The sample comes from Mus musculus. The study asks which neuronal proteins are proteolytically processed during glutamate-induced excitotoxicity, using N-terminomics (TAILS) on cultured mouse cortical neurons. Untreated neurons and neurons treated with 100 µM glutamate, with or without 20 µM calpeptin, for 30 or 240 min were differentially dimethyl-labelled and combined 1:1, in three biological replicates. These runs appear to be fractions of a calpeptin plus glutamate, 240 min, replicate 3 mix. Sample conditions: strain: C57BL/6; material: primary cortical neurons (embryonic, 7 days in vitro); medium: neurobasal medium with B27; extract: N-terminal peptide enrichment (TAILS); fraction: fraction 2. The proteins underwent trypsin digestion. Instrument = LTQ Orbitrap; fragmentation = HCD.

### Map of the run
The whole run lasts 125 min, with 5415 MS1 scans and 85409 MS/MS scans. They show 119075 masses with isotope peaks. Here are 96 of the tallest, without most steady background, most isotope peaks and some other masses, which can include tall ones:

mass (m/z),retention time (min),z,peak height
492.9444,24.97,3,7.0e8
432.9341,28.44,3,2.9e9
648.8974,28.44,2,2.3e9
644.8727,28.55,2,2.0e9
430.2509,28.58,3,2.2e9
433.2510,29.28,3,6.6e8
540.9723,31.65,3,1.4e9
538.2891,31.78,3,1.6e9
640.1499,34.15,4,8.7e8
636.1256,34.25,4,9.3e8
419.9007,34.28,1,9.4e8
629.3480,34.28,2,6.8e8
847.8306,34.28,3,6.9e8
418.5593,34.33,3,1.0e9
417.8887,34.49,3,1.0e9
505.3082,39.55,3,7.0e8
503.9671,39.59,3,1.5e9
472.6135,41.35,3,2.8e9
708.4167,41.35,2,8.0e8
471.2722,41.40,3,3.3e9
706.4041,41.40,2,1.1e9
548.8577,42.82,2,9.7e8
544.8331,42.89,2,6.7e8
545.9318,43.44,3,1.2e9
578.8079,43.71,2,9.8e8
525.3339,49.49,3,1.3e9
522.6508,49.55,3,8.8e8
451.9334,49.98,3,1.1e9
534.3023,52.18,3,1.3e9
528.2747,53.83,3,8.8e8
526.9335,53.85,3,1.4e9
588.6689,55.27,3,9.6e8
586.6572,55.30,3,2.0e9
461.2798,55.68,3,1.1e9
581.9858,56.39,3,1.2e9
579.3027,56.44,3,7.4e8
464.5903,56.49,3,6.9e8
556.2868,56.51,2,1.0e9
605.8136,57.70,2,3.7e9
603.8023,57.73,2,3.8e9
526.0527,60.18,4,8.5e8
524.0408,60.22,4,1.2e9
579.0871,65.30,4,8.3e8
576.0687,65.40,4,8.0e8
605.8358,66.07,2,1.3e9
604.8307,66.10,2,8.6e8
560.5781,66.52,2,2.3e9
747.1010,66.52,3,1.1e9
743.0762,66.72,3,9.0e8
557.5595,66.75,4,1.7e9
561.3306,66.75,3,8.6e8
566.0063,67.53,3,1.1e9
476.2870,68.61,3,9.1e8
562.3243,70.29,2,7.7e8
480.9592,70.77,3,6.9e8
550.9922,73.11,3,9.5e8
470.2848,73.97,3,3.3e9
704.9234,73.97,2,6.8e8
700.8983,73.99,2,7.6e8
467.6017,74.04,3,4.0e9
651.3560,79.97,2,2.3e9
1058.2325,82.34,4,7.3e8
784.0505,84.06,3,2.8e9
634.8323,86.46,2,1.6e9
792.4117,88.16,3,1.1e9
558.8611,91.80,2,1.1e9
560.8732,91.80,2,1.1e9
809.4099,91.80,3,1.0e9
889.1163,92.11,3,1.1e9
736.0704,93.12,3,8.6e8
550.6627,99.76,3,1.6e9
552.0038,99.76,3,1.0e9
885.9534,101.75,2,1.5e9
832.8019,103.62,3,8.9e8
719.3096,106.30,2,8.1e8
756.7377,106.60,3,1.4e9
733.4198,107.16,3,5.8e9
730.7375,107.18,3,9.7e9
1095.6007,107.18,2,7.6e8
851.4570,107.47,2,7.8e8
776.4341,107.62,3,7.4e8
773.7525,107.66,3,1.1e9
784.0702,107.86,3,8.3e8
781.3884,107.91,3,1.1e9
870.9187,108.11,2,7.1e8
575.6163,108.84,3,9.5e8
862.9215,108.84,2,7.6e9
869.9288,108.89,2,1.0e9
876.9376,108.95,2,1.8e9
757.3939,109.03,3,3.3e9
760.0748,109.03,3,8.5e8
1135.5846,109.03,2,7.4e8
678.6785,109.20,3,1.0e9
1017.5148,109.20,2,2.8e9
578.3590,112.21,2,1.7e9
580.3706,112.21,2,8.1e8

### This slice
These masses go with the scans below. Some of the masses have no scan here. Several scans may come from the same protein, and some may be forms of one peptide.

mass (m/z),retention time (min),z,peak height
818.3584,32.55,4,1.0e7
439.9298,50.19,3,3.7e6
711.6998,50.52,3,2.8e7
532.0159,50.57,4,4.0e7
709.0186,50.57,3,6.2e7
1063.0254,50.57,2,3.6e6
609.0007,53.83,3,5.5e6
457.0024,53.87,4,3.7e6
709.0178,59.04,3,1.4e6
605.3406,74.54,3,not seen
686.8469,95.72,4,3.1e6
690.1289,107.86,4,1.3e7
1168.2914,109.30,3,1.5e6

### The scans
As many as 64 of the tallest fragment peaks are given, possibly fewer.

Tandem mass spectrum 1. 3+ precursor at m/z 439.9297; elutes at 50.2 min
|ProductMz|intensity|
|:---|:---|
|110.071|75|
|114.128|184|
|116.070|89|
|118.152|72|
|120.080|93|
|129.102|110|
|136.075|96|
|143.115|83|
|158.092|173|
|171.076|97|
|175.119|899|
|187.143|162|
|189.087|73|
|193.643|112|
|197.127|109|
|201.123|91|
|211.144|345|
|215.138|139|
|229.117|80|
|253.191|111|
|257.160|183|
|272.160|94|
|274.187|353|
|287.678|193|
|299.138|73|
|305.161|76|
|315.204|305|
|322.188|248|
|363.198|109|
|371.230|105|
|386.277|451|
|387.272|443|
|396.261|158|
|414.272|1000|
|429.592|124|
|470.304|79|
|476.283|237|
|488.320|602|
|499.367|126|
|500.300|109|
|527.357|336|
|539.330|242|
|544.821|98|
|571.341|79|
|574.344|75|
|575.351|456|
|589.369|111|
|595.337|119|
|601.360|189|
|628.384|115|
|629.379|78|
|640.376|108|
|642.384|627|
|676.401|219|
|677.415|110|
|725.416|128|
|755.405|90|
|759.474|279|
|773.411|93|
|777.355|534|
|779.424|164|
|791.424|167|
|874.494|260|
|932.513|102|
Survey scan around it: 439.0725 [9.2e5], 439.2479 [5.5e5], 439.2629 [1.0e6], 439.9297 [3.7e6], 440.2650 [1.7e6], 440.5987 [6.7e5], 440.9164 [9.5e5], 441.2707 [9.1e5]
Fragment annotation: 158.092 y1-NH3 | 171.076 internal TS-H2O | 175.119 y1 | 187.143 internal TI-CO | 189.087 internal TS | 197.127 internal TI-H2O | 201.123 internal ID-CO | 211.144 b2-NH3 | 215.138 internal TI | 229.117 internal ID | 257.160 y2-NH3 | 274.187 y2 | 315.204 b3 | 386.277 a4 | 387.272 y3 | 396.261 b4-H2O | 414.272 b4 | 488.320 y4 | 527.357 b5 | 575.351 y5 | 642.384 b6 | 676.401 y6 | 725.416 b7-H2O | 773.411 y7-H2O | 791.424 y7
Rank 1: AK[+28.0313]SVIDTSTIVR (85%); alternatively anything else (15%)
From: Striatin (Strn, O55106)

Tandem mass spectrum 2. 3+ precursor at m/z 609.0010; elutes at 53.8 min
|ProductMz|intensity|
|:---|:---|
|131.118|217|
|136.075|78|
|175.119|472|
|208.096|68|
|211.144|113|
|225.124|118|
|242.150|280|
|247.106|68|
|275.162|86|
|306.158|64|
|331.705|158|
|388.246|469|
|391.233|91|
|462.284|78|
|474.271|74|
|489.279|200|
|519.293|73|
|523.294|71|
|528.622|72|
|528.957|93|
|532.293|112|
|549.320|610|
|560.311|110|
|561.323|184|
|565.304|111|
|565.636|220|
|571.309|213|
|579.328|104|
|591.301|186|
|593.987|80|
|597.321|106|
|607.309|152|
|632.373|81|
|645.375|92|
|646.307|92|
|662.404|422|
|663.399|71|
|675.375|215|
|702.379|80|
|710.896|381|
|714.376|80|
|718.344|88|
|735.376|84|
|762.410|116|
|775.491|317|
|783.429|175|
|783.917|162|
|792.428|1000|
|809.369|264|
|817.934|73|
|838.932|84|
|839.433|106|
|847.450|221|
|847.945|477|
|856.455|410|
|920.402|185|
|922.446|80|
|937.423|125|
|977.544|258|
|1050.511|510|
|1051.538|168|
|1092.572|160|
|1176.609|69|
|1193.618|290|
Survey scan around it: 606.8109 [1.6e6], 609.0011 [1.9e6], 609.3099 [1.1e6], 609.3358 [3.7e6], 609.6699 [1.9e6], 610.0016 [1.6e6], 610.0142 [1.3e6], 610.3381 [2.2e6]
Fragment annotation: 136.075 Imm-Y | 175.119 y1 | 225.124 b2-NH3 | 242.150 b2 | 275.162 y4++ | 306.158 y2 | 331.705 y5++ | 388.246 y6++ | 391.233 internal YAK[+28.0313] | 462.284 y3 | 489.279 y8++ | 519.293 internal QYAK[+28.0313] | 528.622 y13+++ | 528.957 y13+++ iso1 | 532.293 y4-NH3 | 549.320 y4 | 571.309 y14+++ | 597.321 y10++ | 632.373 b5 | 645.375 y5-NH3 | 662.404 y5 | 675.375 y11++ | 702.379 y12-NH3++ | 710.896 y12++ | 775.491 y6 | 783.429 y13-H2O++ | 783.917 y13-NH3++ | 792.428 y13++ | 847.450 y14-H2O++ | 847.945 y14-NH3++ | 856.455 y14++ | 977.544 y8 | 1050.511 b9 | 1092.572 y9 | 1176.609 y10-NH3 | 1193.618 y10
Rank 1: IQYAK[+28.0313]TDSDIISK[+28.0313]MR (90%)
From: U2 small nuclear ribonucleoprotein B'' (Snrpb2, Q9CQI7)

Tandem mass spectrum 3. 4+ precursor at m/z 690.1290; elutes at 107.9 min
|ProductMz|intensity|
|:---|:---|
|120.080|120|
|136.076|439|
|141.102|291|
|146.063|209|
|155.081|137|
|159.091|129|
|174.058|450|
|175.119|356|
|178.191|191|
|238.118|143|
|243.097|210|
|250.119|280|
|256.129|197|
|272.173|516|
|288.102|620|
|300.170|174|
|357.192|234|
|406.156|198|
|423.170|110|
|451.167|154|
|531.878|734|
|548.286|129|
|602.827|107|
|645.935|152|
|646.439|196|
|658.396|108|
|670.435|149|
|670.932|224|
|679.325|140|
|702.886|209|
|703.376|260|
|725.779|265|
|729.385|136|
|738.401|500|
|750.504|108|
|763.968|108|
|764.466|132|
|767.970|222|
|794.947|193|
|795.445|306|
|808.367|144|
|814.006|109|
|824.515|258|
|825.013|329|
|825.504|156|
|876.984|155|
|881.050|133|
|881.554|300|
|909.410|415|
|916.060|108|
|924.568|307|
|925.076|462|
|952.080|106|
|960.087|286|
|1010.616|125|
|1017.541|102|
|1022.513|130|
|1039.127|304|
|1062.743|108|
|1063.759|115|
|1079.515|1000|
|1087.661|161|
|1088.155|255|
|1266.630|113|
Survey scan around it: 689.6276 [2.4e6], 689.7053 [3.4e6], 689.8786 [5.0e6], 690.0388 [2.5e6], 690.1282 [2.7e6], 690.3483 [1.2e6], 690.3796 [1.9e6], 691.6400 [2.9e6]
Fragment annotation: 136.076 Imm-Y | 175.119 y1 | 238.118 internal PGT-H2O | 256.129 internal PGT | 531.878 y8++ | 645.935 y10++ | 646.439 y10++ iso1 | 750.504 y6 | 767.970 y12++ | 824.515 y13++ | 825.013 y13++ iso1 | 881.050 y14++ | 916.060 y15-NH3++ | 924.568 y15++ | 925.076 y15++ iso1 | 960.087 y16++ | 1010.616 y17++ | 1039.127 y18++ | 1062.743 y8 | 1087.661 y19++ | 1088.155 y19++ iso1
Rank 1: [+28.0313]-M[+15.9949]NYMPGTASLIEDIDK[+28.0313]K[+28.0313]HLVLLR (75%); alternatively [+28.0313]-MNYM[+15.9949]PGTASLIEDIDK[+28.0313]K[+28.0313]HLVLLR (10%)
The fragments leave the site open.
From: U6 snRNA-associated Sm-like protein LSm1 (Lsm1, Q8VC85)

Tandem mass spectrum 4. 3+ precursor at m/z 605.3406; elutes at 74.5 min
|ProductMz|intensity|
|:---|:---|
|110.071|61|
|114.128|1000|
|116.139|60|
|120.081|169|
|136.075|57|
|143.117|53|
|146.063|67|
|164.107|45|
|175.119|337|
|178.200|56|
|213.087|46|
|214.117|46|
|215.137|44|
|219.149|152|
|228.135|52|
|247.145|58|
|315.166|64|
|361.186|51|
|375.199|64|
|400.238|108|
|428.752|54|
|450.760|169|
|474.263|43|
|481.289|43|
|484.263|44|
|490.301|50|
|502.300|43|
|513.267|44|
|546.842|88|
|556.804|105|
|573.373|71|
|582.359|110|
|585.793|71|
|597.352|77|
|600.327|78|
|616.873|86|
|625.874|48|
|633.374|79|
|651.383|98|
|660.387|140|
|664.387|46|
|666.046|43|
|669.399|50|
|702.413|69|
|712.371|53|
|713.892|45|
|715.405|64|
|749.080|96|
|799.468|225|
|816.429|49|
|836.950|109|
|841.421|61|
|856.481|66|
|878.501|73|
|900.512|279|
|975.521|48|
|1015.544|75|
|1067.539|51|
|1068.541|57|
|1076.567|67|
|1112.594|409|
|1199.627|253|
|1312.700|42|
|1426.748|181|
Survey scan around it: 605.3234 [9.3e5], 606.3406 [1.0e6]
Fragment annotation: 114.128 a1 | 120.081 Imm-F | 175.119 y1 | 213.087 internal PD | 214.117 internal VGG | 219.149 internal FV-CO | 228.135 internal GGL | 247.145 internal FV | 315.166 internal GGLS | 361.186 internal FVGG | 400.238 y6++ | 450.760 y7++ | 502.300 b5 | 556.804 y9++ | 573.373 y4 | 600.327 y10++ | 702.413 b7 | 713.892 y13++ | 799.468 b8 | 836.950 y15++ | 900.512 y7 | 1015.544 b10 | 1112.594 b11 | 1199.627 y10 | 1312.700 y11 | 1426.748 y13
Rank 1: [+28.0313]-IFVGGLSPDTPEEK[+28.0313]IR (90%)
From: Heterogeneous nuclear ribonucleoprotein D0 (Hnrnpd, Q60668)

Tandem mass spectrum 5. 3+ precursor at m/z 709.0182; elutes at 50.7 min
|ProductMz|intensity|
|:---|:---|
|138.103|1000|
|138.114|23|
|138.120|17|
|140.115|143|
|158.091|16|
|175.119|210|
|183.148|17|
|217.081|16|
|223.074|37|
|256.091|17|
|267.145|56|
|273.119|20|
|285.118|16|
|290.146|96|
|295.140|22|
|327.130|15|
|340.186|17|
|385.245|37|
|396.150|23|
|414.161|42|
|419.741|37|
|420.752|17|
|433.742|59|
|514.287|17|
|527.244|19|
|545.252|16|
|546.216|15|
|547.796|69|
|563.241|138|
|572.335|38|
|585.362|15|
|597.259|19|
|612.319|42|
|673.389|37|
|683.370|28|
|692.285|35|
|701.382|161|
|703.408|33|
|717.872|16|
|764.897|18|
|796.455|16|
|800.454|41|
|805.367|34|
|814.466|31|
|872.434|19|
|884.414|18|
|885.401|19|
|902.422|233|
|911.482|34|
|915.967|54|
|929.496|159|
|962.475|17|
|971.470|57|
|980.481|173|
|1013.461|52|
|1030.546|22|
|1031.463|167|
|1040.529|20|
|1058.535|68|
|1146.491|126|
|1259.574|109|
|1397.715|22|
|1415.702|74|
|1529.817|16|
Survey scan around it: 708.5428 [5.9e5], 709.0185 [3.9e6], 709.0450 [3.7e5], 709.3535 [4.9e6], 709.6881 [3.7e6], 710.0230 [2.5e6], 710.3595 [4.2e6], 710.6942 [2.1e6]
Fragment annotation: 138.103 a1 | 158.091 y1-NH3 | 175.119 y1 | 217.081 internal ES | 267.145 a2 | 273.119 y2-NH3 | 290.146 y2 | 295.140 b2 | 340.186 internal EPL | 385.245 internal K[+28.0313]ID | 433.742 b8++ | 514.287 internal K[+28.0313]IDE | 546.216 y5-NH3 | 547.796 b10++ | 563.241 y5 | 597.259 b6 | 612.319 b11++ | 692.285 y6 | 764.897 y13++ | 805.367 y7 | 872.434 y16++ | 884.414 y8-H2O | 885.401 y8-NH3 | 902.422 y8 | 915.967 y17++ | 971.470 y18-H2O++ | 980.481 y18++ | 1013.461 y9-H2O | 1031.463 y9 | 1146.491 y10 | 1259.574 y11 | 1415.702 y12
Rank 1: [+28.0313]-HESGASIK[+28.0313]IDEPLEGSEDR (90%)
From: Heterogeneous nuclear ribonucleoprotein K (Hnrnpk, P61979)

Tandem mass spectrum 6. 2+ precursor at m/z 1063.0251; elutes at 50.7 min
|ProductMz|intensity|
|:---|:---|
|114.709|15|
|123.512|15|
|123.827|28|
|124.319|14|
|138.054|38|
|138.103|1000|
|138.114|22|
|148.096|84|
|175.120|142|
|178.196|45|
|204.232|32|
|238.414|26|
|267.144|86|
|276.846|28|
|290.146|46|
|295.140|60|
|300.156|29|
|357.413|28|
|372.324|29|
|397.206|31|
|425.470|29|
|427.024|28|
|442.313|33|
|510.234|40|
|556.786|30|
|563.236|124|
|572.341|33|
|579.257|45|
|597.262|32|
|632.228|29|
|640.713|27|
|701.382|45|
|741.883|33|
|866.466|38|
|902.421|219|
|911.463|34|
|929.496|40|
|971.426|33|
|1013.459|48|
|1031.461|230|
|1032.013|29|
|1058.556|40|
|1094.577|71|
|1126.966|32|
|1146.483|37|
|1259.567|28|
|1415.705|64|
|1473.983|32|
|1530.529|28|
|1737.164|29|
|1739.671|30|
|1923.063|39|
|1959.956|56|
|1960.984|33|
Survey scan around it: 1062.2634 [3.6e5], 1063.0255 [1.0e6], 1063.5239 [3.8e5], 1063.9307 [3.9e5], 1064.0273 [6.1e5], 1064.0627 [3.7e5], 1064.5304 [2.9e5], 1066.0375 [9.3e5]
The same neutral mass as scan 5, at another charge and at about the same time. The peaks in common include scan 5's y1, y2, y5, y8, y9, y10, y11 and y12.
Fragment annotation: 138.103 a1 | 175.120 y1 | 267.144 a2 | 290.146 y2 | 295.140 b2 | 300.156 internal LEG | 397.206 internal PLEG | 510.234 b5 | 563.236 y5 | 579.257 b6-H2O | 597.262 b6 | 866.466 b8 | 902.421 y8 | 1013.459 y9-H2O | 1031.461 y9 | 1094.577 b10 | 1146.483 y10 | 1259.567 y11 | 1415.705 y12 | 1959.956 y18
Rank 1: [+28.0313]-HESGASIK[+28.0313]IDEPLEGSEDR (90%)
From: Heterogeneous nuclear ribonucleoprotein K (Hnrnpk, P61979)

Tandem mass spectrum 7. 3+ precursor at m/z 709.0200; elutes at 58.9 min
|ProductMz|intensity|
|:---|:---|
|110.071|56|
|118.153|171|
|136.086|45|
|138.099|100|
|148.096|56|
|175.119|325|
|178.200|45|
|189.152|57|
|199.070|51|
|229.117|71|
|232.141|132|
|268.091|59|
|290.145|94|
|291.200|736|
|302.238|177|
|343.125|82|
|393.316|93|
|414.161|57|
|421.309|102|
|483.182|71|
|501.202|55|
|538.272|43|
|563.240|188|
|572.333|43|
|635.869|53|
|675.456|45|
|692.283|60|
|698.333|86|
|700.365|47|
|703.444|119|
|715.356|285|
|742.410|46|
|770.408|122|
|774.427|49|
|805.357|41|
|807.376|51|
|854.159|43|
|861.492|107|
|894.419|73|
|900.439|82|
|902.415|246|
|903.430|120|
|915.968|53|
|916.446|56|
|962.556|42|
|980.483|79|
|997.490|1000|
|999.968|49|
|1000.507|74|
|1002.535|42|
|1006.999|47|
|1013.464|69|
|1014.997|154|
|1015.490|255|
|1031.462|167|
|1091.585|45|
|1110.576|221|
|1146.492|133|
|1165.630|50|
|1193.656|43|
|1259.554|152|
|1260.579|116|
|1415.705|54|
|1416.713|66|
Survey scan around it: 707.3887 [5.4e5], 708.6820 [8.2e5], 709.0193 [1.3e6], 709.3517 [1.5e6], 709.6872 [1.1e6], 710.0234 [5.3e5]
The same neutral mass as scan 6, in a different charge state, but 8 min later. The peaks in common include scan 6's y1, y2, y5, y8, y9, y10, y11 and y12.
Fragment annotation: 110.071 Imm-H | 175.119 y1 | 290.145 y2 | 563.240 y5 | 692.283 y6 | 805.357 y7 | 902.415 y8 | 915.968 y17++ | 980.483 y18++ | 1013.464 y9-H2O | 1031.462 y9 | 1146.492 y10 | 1259.554 y11 | 1415.705 y12 | 1416.713 b13-NH3
Rank 1: [+28.0313]-HESGASIK[+28.0313]IDEPLEGSEDR (90%)
From: Heterogeneous nuclear ribonucleoprotein K (Hnrnpk, P61979)

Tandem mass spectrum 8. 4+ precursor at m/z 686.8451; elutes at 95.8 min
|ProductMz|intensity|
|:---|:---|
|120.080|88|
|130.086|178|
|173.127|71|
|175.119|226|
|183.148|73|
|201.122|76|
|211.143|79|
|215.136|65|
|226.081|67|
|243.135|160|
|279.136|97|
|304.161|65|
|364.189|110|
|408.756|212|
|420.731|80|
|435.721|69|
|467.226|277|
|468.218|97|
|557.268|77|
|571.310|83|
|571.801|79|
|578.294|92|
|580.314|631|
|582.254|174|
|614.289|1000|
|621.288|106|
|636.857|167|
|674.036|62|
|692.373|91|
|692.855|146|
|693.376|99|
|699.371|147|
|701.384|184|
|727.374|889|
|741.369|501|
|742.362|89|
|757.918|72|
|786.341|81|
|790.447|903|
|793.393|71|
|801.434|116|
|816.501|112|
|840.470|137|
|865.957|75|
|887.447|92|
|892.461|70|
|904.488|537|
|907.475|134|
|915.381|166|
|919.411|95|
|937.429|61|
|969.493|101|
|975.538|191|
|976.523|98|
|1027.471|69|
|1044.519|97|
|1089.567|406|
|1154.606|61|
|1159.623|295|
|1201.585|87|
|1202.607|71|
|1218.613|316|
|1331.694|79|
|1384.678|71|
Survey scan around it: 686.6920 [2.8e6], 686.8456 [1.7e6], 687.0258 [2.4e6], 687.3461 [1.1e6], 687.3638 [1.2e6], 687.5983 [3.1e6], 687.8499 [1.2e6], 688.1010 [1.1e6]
Fragment annotation: 120.080 Imm-F | 130.086 a1 | 175.119 y1 | 408.756 y6++ | 468.218 b3 | 571.310 y9-H2O++ | 571.801 y9-NH3++ | 580.314 y9++ | 582.254 b5 | 636.857 y10++ | 692.373 y11-H2O++ | 692.855 y11-NH3++ | 701.384 y11++ | 757.918 y12++ | 786.341 b7 | 801.434 y13++ | 816.501 y6 | 865.957 y14++ | 915.381 b8 | 1159.623 y9
Rank 1: [+28.0313]-EYFGGFGEVESIELPMDNK[+28.0313]TNK[+28.0313]R (90%)
From: Heterogeneous nuclear ribonucleoprotein D0 (Hnrnpd, Q60668)

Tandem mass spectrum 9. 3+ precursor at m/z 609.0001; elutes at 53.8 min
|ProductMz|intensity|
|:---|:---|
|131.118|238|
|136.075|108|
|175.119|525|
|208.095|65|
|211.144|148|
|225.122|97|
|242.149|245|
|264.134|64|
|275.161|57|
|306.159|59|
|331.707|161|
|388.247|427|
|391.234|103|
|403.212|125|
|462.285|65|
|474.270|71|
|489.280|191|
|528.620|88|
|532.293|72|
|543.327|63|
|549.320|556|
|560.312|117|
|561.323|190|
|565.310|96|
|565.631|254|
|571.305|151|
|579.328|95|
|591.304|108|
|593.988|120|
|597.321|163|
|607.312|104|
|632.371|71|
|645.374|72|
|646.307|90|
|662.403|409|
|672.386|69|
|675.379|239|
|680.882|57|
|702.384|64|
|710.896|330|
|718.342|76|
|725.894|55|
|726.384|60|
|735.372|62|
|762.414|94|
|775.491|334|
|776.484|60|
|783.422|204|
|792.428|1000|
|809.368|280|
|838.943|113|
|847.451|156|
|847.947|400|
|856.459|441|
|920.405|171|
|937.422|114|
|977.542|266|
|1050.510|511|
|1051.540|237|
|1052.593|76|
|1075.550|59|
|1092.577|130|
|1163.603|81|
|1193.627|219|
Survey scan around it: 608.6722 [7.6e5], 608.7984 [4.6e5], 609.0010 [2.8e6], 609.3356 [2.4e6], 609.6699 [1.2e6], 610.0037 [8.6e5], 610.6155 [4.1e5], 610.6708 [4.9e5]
Same precursor as scan 2 and at about the same time. The peaks in common include that scan's y10, y10++, y11++, y12++, y13++, y13+++, y14++ and y14+++.
Fragment annotation: 136.075 Imm-Y | 175.119 y1 | 225.122 b2-NH3 | 242.149 b2 | 275.161 y4++ | 306.159 y2 | 331.707 y5++ | 388.247 y6++ | 391.234 internal YAK[+28.0313] | 462.285 y3 | 474.270 y12+++ | 489.280 y8++ | 528.620 y13+++ | 532.293 y4-NH3 | 549.320 y4 | 571.305 y14+++ | 597.321 y10++ | 632.371 b5 | 645.374 y5-NH3 | 662.403 y5 | 675.379 y11++ | 702.384 y12-NH3++ | 710.896 y12++ | 775.491 y6 | 783.422 y13-H2O++ | 792.428 y13++ | 847.451 y14-H2O++ | 847.947 y14-NH3++ | 856.459 y14++ | 977.542 y8 | 1050.510 b9 | 1075.550 y9-NH3 | 1092.577 y9 | 1163.603 b10 | 1193.627 y10
Rank 1: IQYAK[+28.0313]TDSDIISK[+28.0313]MR (90%)
From: U2 small nuclear ribonucleoprotein B'' (Snrpb2, Q9CQI7)

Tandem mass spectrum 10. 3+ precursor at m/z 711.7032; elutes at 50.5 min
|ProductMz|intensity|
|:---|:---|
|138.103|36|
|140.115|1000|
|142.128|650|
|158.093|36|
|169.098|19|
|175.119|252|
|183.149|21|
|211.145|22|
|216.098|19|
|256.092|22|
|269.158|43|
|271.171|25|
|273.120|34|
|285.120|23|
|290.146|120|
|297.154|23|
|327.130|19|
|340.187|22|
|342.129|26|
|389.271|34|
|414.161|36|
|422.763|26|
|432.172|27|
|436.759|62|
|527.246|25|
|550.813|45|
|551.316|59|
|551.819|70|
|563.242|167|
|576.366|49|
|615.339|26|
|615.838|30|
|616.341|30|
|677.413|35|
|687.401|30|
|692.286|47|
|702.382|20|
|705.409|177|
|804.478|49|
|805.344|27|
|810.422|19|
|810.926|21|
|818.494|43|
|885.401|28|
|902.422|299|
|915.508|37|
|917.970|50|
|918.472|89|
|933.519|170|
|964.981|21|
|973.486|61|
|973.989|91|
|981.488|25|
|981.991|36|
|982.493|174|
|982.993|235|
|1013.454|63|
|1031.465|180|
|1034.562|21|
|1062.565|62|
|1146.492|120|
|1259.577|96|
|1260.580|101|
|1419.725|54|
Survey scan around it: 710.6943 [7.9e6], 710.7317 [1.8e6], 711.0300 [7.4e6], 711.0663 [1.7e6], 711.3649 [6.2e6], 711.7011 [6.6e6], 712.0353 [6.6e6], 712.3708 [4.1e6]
Compared with scan 7, the neutral mass is about 8.05 Da heavier. The peaks in common include that scan's y1, y2, y5, y6, y8, y9, y10 and y11.
Fragment annotation: 142.128 a1 | 158.093 y1-NH3 | 175.119 y1 | 183.149 internal PL-CO | 211.145 internal PL | 216.098 internal SGA | 271.171 a2 | 273.120 y2-NH3 | 290.146 y2 | 340.187 internal EPL | 342.129 internal DEP | 389.271 internal K[+32.0564]ID | 551.819 b10++ | 563.242 y5 | 616.341 b11++ | 692.286 y6 | 810.422 y14++ | 810.926 y14++ iso1 | 885.401 y8-NH3 | 902.422 y8 | 917.970 y17++ | 918.472 y17++ iso1 | 973.486 y18-H2O++ | 973.989 y18-H2O++ iso1 | 982.493 y18++ | 982.993 y18++ iso1 | 1013.454 y9-H2O | 1031.465 y9 | 1146.492 y10 | 1259.577 y11 | 1260.580 y11 iso1 | 1419.725 y12
Rank 1: [+32.0564]-HESGASIK[+32.0564]IDEPLEGSEDR (90%)
From: Heterogeneous nuclear ribonucleoprotein K (Hnrnpk, P61979)

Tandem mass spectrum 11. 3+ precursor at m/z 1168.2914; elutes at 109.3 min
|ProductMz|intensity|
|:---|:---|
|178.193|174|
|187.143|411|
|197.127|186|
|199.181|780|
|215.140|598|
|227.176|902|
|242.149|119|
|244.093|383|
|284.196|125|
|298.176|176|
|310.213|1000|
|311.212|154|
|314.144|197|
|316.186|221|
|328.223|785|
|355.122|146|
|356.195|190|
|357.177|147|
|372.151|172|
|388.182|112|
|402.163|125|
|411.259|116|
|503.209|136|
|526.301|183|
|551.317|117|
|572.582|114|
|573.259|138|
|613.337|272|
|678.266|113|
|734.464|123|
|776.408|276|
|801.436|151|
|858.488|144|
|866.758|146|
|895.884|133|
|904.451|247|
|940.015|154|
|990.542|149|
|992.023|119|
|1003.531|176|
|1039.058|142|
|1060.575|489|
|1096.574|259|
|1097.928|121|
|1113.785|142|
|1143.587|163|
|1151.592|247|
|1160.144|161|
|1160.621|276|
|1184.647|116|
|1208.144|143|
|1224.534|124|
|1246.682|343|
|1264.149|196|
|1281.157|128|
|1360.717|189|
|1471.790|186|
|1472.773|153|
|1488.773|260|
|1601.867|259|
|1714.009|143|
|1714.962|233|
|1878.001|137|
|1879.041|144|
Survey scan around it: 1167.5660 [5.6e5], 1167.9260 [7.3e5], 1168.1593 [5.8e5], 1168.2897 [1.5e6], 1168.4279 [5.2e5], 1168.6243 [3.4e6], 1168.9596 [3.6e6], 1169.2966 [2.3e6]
Fragment annotation: 187.143 internal IT-CO | 197.127 internal IT-H2O | 199.181 a2 | 215.140 internal IT | 227.176 b2 | 242.149 internal QI | 244.093 internal QD | 298.176 internal TIT-H2O | 310.213 b3-H2O | 314.144 internal QNA | 316.186 internal TIT | 328.223 b3 | 357.177 internal DQI | 372.151 internal QDQ | 388.182 internal TGTQ | 402.163 internal GTQD | 526.301 y4 | 613.337 y5 | 776.408 y6 | 801.436 y13++ | 904.451 y7 | 1003.531 y16++ | 1039.058 y17++ | 1060.575 y8 | 1151.592 y19-NH3++ | 1184.647 b11 | 1208.144 y20-NH3++ | 1246.682 y10 | 1360.717 y11 | 1472.773 y25-NH3++ | 1488.773 y12 | 1601.867 y13 | 1714.962 y14 | 1878.001 y15
Rank 1: IITITGTQDQIQNAQYLLQNSVK[+28.0313]QYSGK[+28.0313]FF (90%)
From: Heterogeneous nuclear ribonucleoprotein K (Hnrnpk, P61979)

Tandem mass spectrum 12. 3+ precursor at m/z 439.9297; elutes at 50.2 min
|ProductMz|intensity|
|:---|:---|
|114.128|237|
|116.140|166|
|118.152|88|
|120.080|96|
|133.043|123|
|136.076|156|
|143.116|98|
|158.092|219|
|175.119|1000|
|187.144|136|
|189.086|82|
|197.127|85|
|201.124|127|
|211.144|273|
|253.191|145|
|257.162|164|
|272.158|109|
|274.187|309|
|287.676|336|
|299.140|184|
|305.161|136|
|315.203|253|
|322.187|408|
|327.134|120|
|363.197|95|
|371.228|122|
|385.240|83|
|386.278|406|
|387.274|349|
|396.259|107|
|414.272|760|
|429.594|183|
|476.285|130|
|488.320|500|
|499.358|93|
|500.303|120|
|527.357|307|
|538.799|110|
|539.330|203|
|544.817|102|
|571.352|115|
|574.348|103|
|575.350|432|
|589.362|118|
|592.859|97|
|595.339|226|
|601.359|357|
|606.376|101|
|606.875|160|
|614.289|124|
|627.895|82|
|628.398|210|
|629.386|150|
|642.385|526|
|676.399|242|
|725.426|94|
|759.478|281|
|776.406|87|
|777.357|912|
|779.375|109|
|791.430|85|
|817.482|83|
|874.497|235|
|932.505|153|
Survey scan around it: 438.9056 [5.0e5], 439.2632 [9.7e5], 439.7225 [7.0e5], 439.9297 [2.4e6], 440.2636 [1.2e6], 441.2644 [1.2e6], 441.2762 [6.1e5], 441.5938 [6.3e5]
The same precursor as scan 1 and at about the same time. The peaks in common include scan 1's b6, y1, y2, y3, y4, y5, y6 and y7.
Fragment annotation: 158.092 y1-NH3 | 175.119 y1 | 189.086 internal TS | 211.144 b2-NH3 | 257.162 y2-NH3 | 274.187 y2 | 315.203 b3 | 386.278 a4 | 387.274 y3 | 396.259 b4-H2O | 414.272 b4 | 488.320 y4 | 499.358 a5 | 527.357 b5 | 575.350 y5 | 642.385 b6 | 676.399 y6 | 725.426 b7-H2O | 791.430 y7
Rank 1: AK[+28.0313]SVIDTSTIVR (85%); alternatively anything else (15%)
From: Striatin (Strn, O55106)

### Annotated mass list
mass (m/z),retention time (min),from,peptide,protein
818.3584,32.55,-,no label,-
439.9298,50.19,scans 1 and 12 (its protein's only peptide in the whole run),AK[+28.0313]SVIDTSTIVR,Strn (rests on one peptide)
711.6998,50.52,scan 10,[+32.0564]-HESGASIK[+32.0564]IDEPLEGSEDR,Hnrnpk
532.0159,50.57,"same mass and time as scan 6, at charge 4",[+28.0313]-HESGASIK[+28.0313]IDEPLEGSEDR,Hnrnpk
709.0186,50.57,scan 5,[+28.0313]-HESGASIK[+28.0313]IDEPLEGSEDR,Hnrnpk
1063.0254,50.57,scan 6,[+28.0313]-HESGASIK[+28.0313]IDEPLEGSEDR,Hnrnpk
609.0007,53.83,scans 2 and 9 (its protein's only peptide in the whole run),IQYAK[+28.0313]TDSDIISK[+28.0313]MR,Snrpb2 (rests on one peptide)
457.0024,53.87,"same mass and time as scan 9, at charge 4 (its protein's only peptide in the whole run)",IQYAK[+28.0313]TDSDIISK[+28.0313]MR,Snrpb2 (rests on one peptide)
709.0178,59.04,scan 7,[+28.0313]-HESGASIK[+28.0313]IDEPLEGSEDR,Hnrnpk
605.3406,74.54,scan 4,[+28.0313]-IFVGGLSPDTPEEK[+28.0313]IR,Hnrnpd
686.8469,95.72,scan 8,[+28.0313]-EYFGGFGEVESIELPMDNK[+28.0313]TNK[+28.0313]R,Hnrnpd
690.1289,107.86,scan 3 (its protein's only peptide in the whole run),[+28.0313]-M[+15.9949]NYMPGTASLIEDIDK[+28.0313]K[+28.0313]HLVLLR (site uncertain),Lsm1 (rests on one peptide)
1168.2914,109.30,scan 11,IITITGTQDQIQNAQYLLQNSVK[+28.0313]QYSGK[+28.0313]FF,Hnrnpk

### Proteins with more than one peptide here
- Scans 4 and 8: 2 peptides of Heterogeneous nuclear ribonucleoprotein D0 (Hnrnpd, Q60668). These scans cover residues 184-222 of its 355 residues.
- Scans 5, 6, 7, 10 and 11: 2 peptides of Heterogeneous nuclear ribonucleoprotein K (Hnrnpk, P61979). These scans cover residues 415-463 of its 463 residues.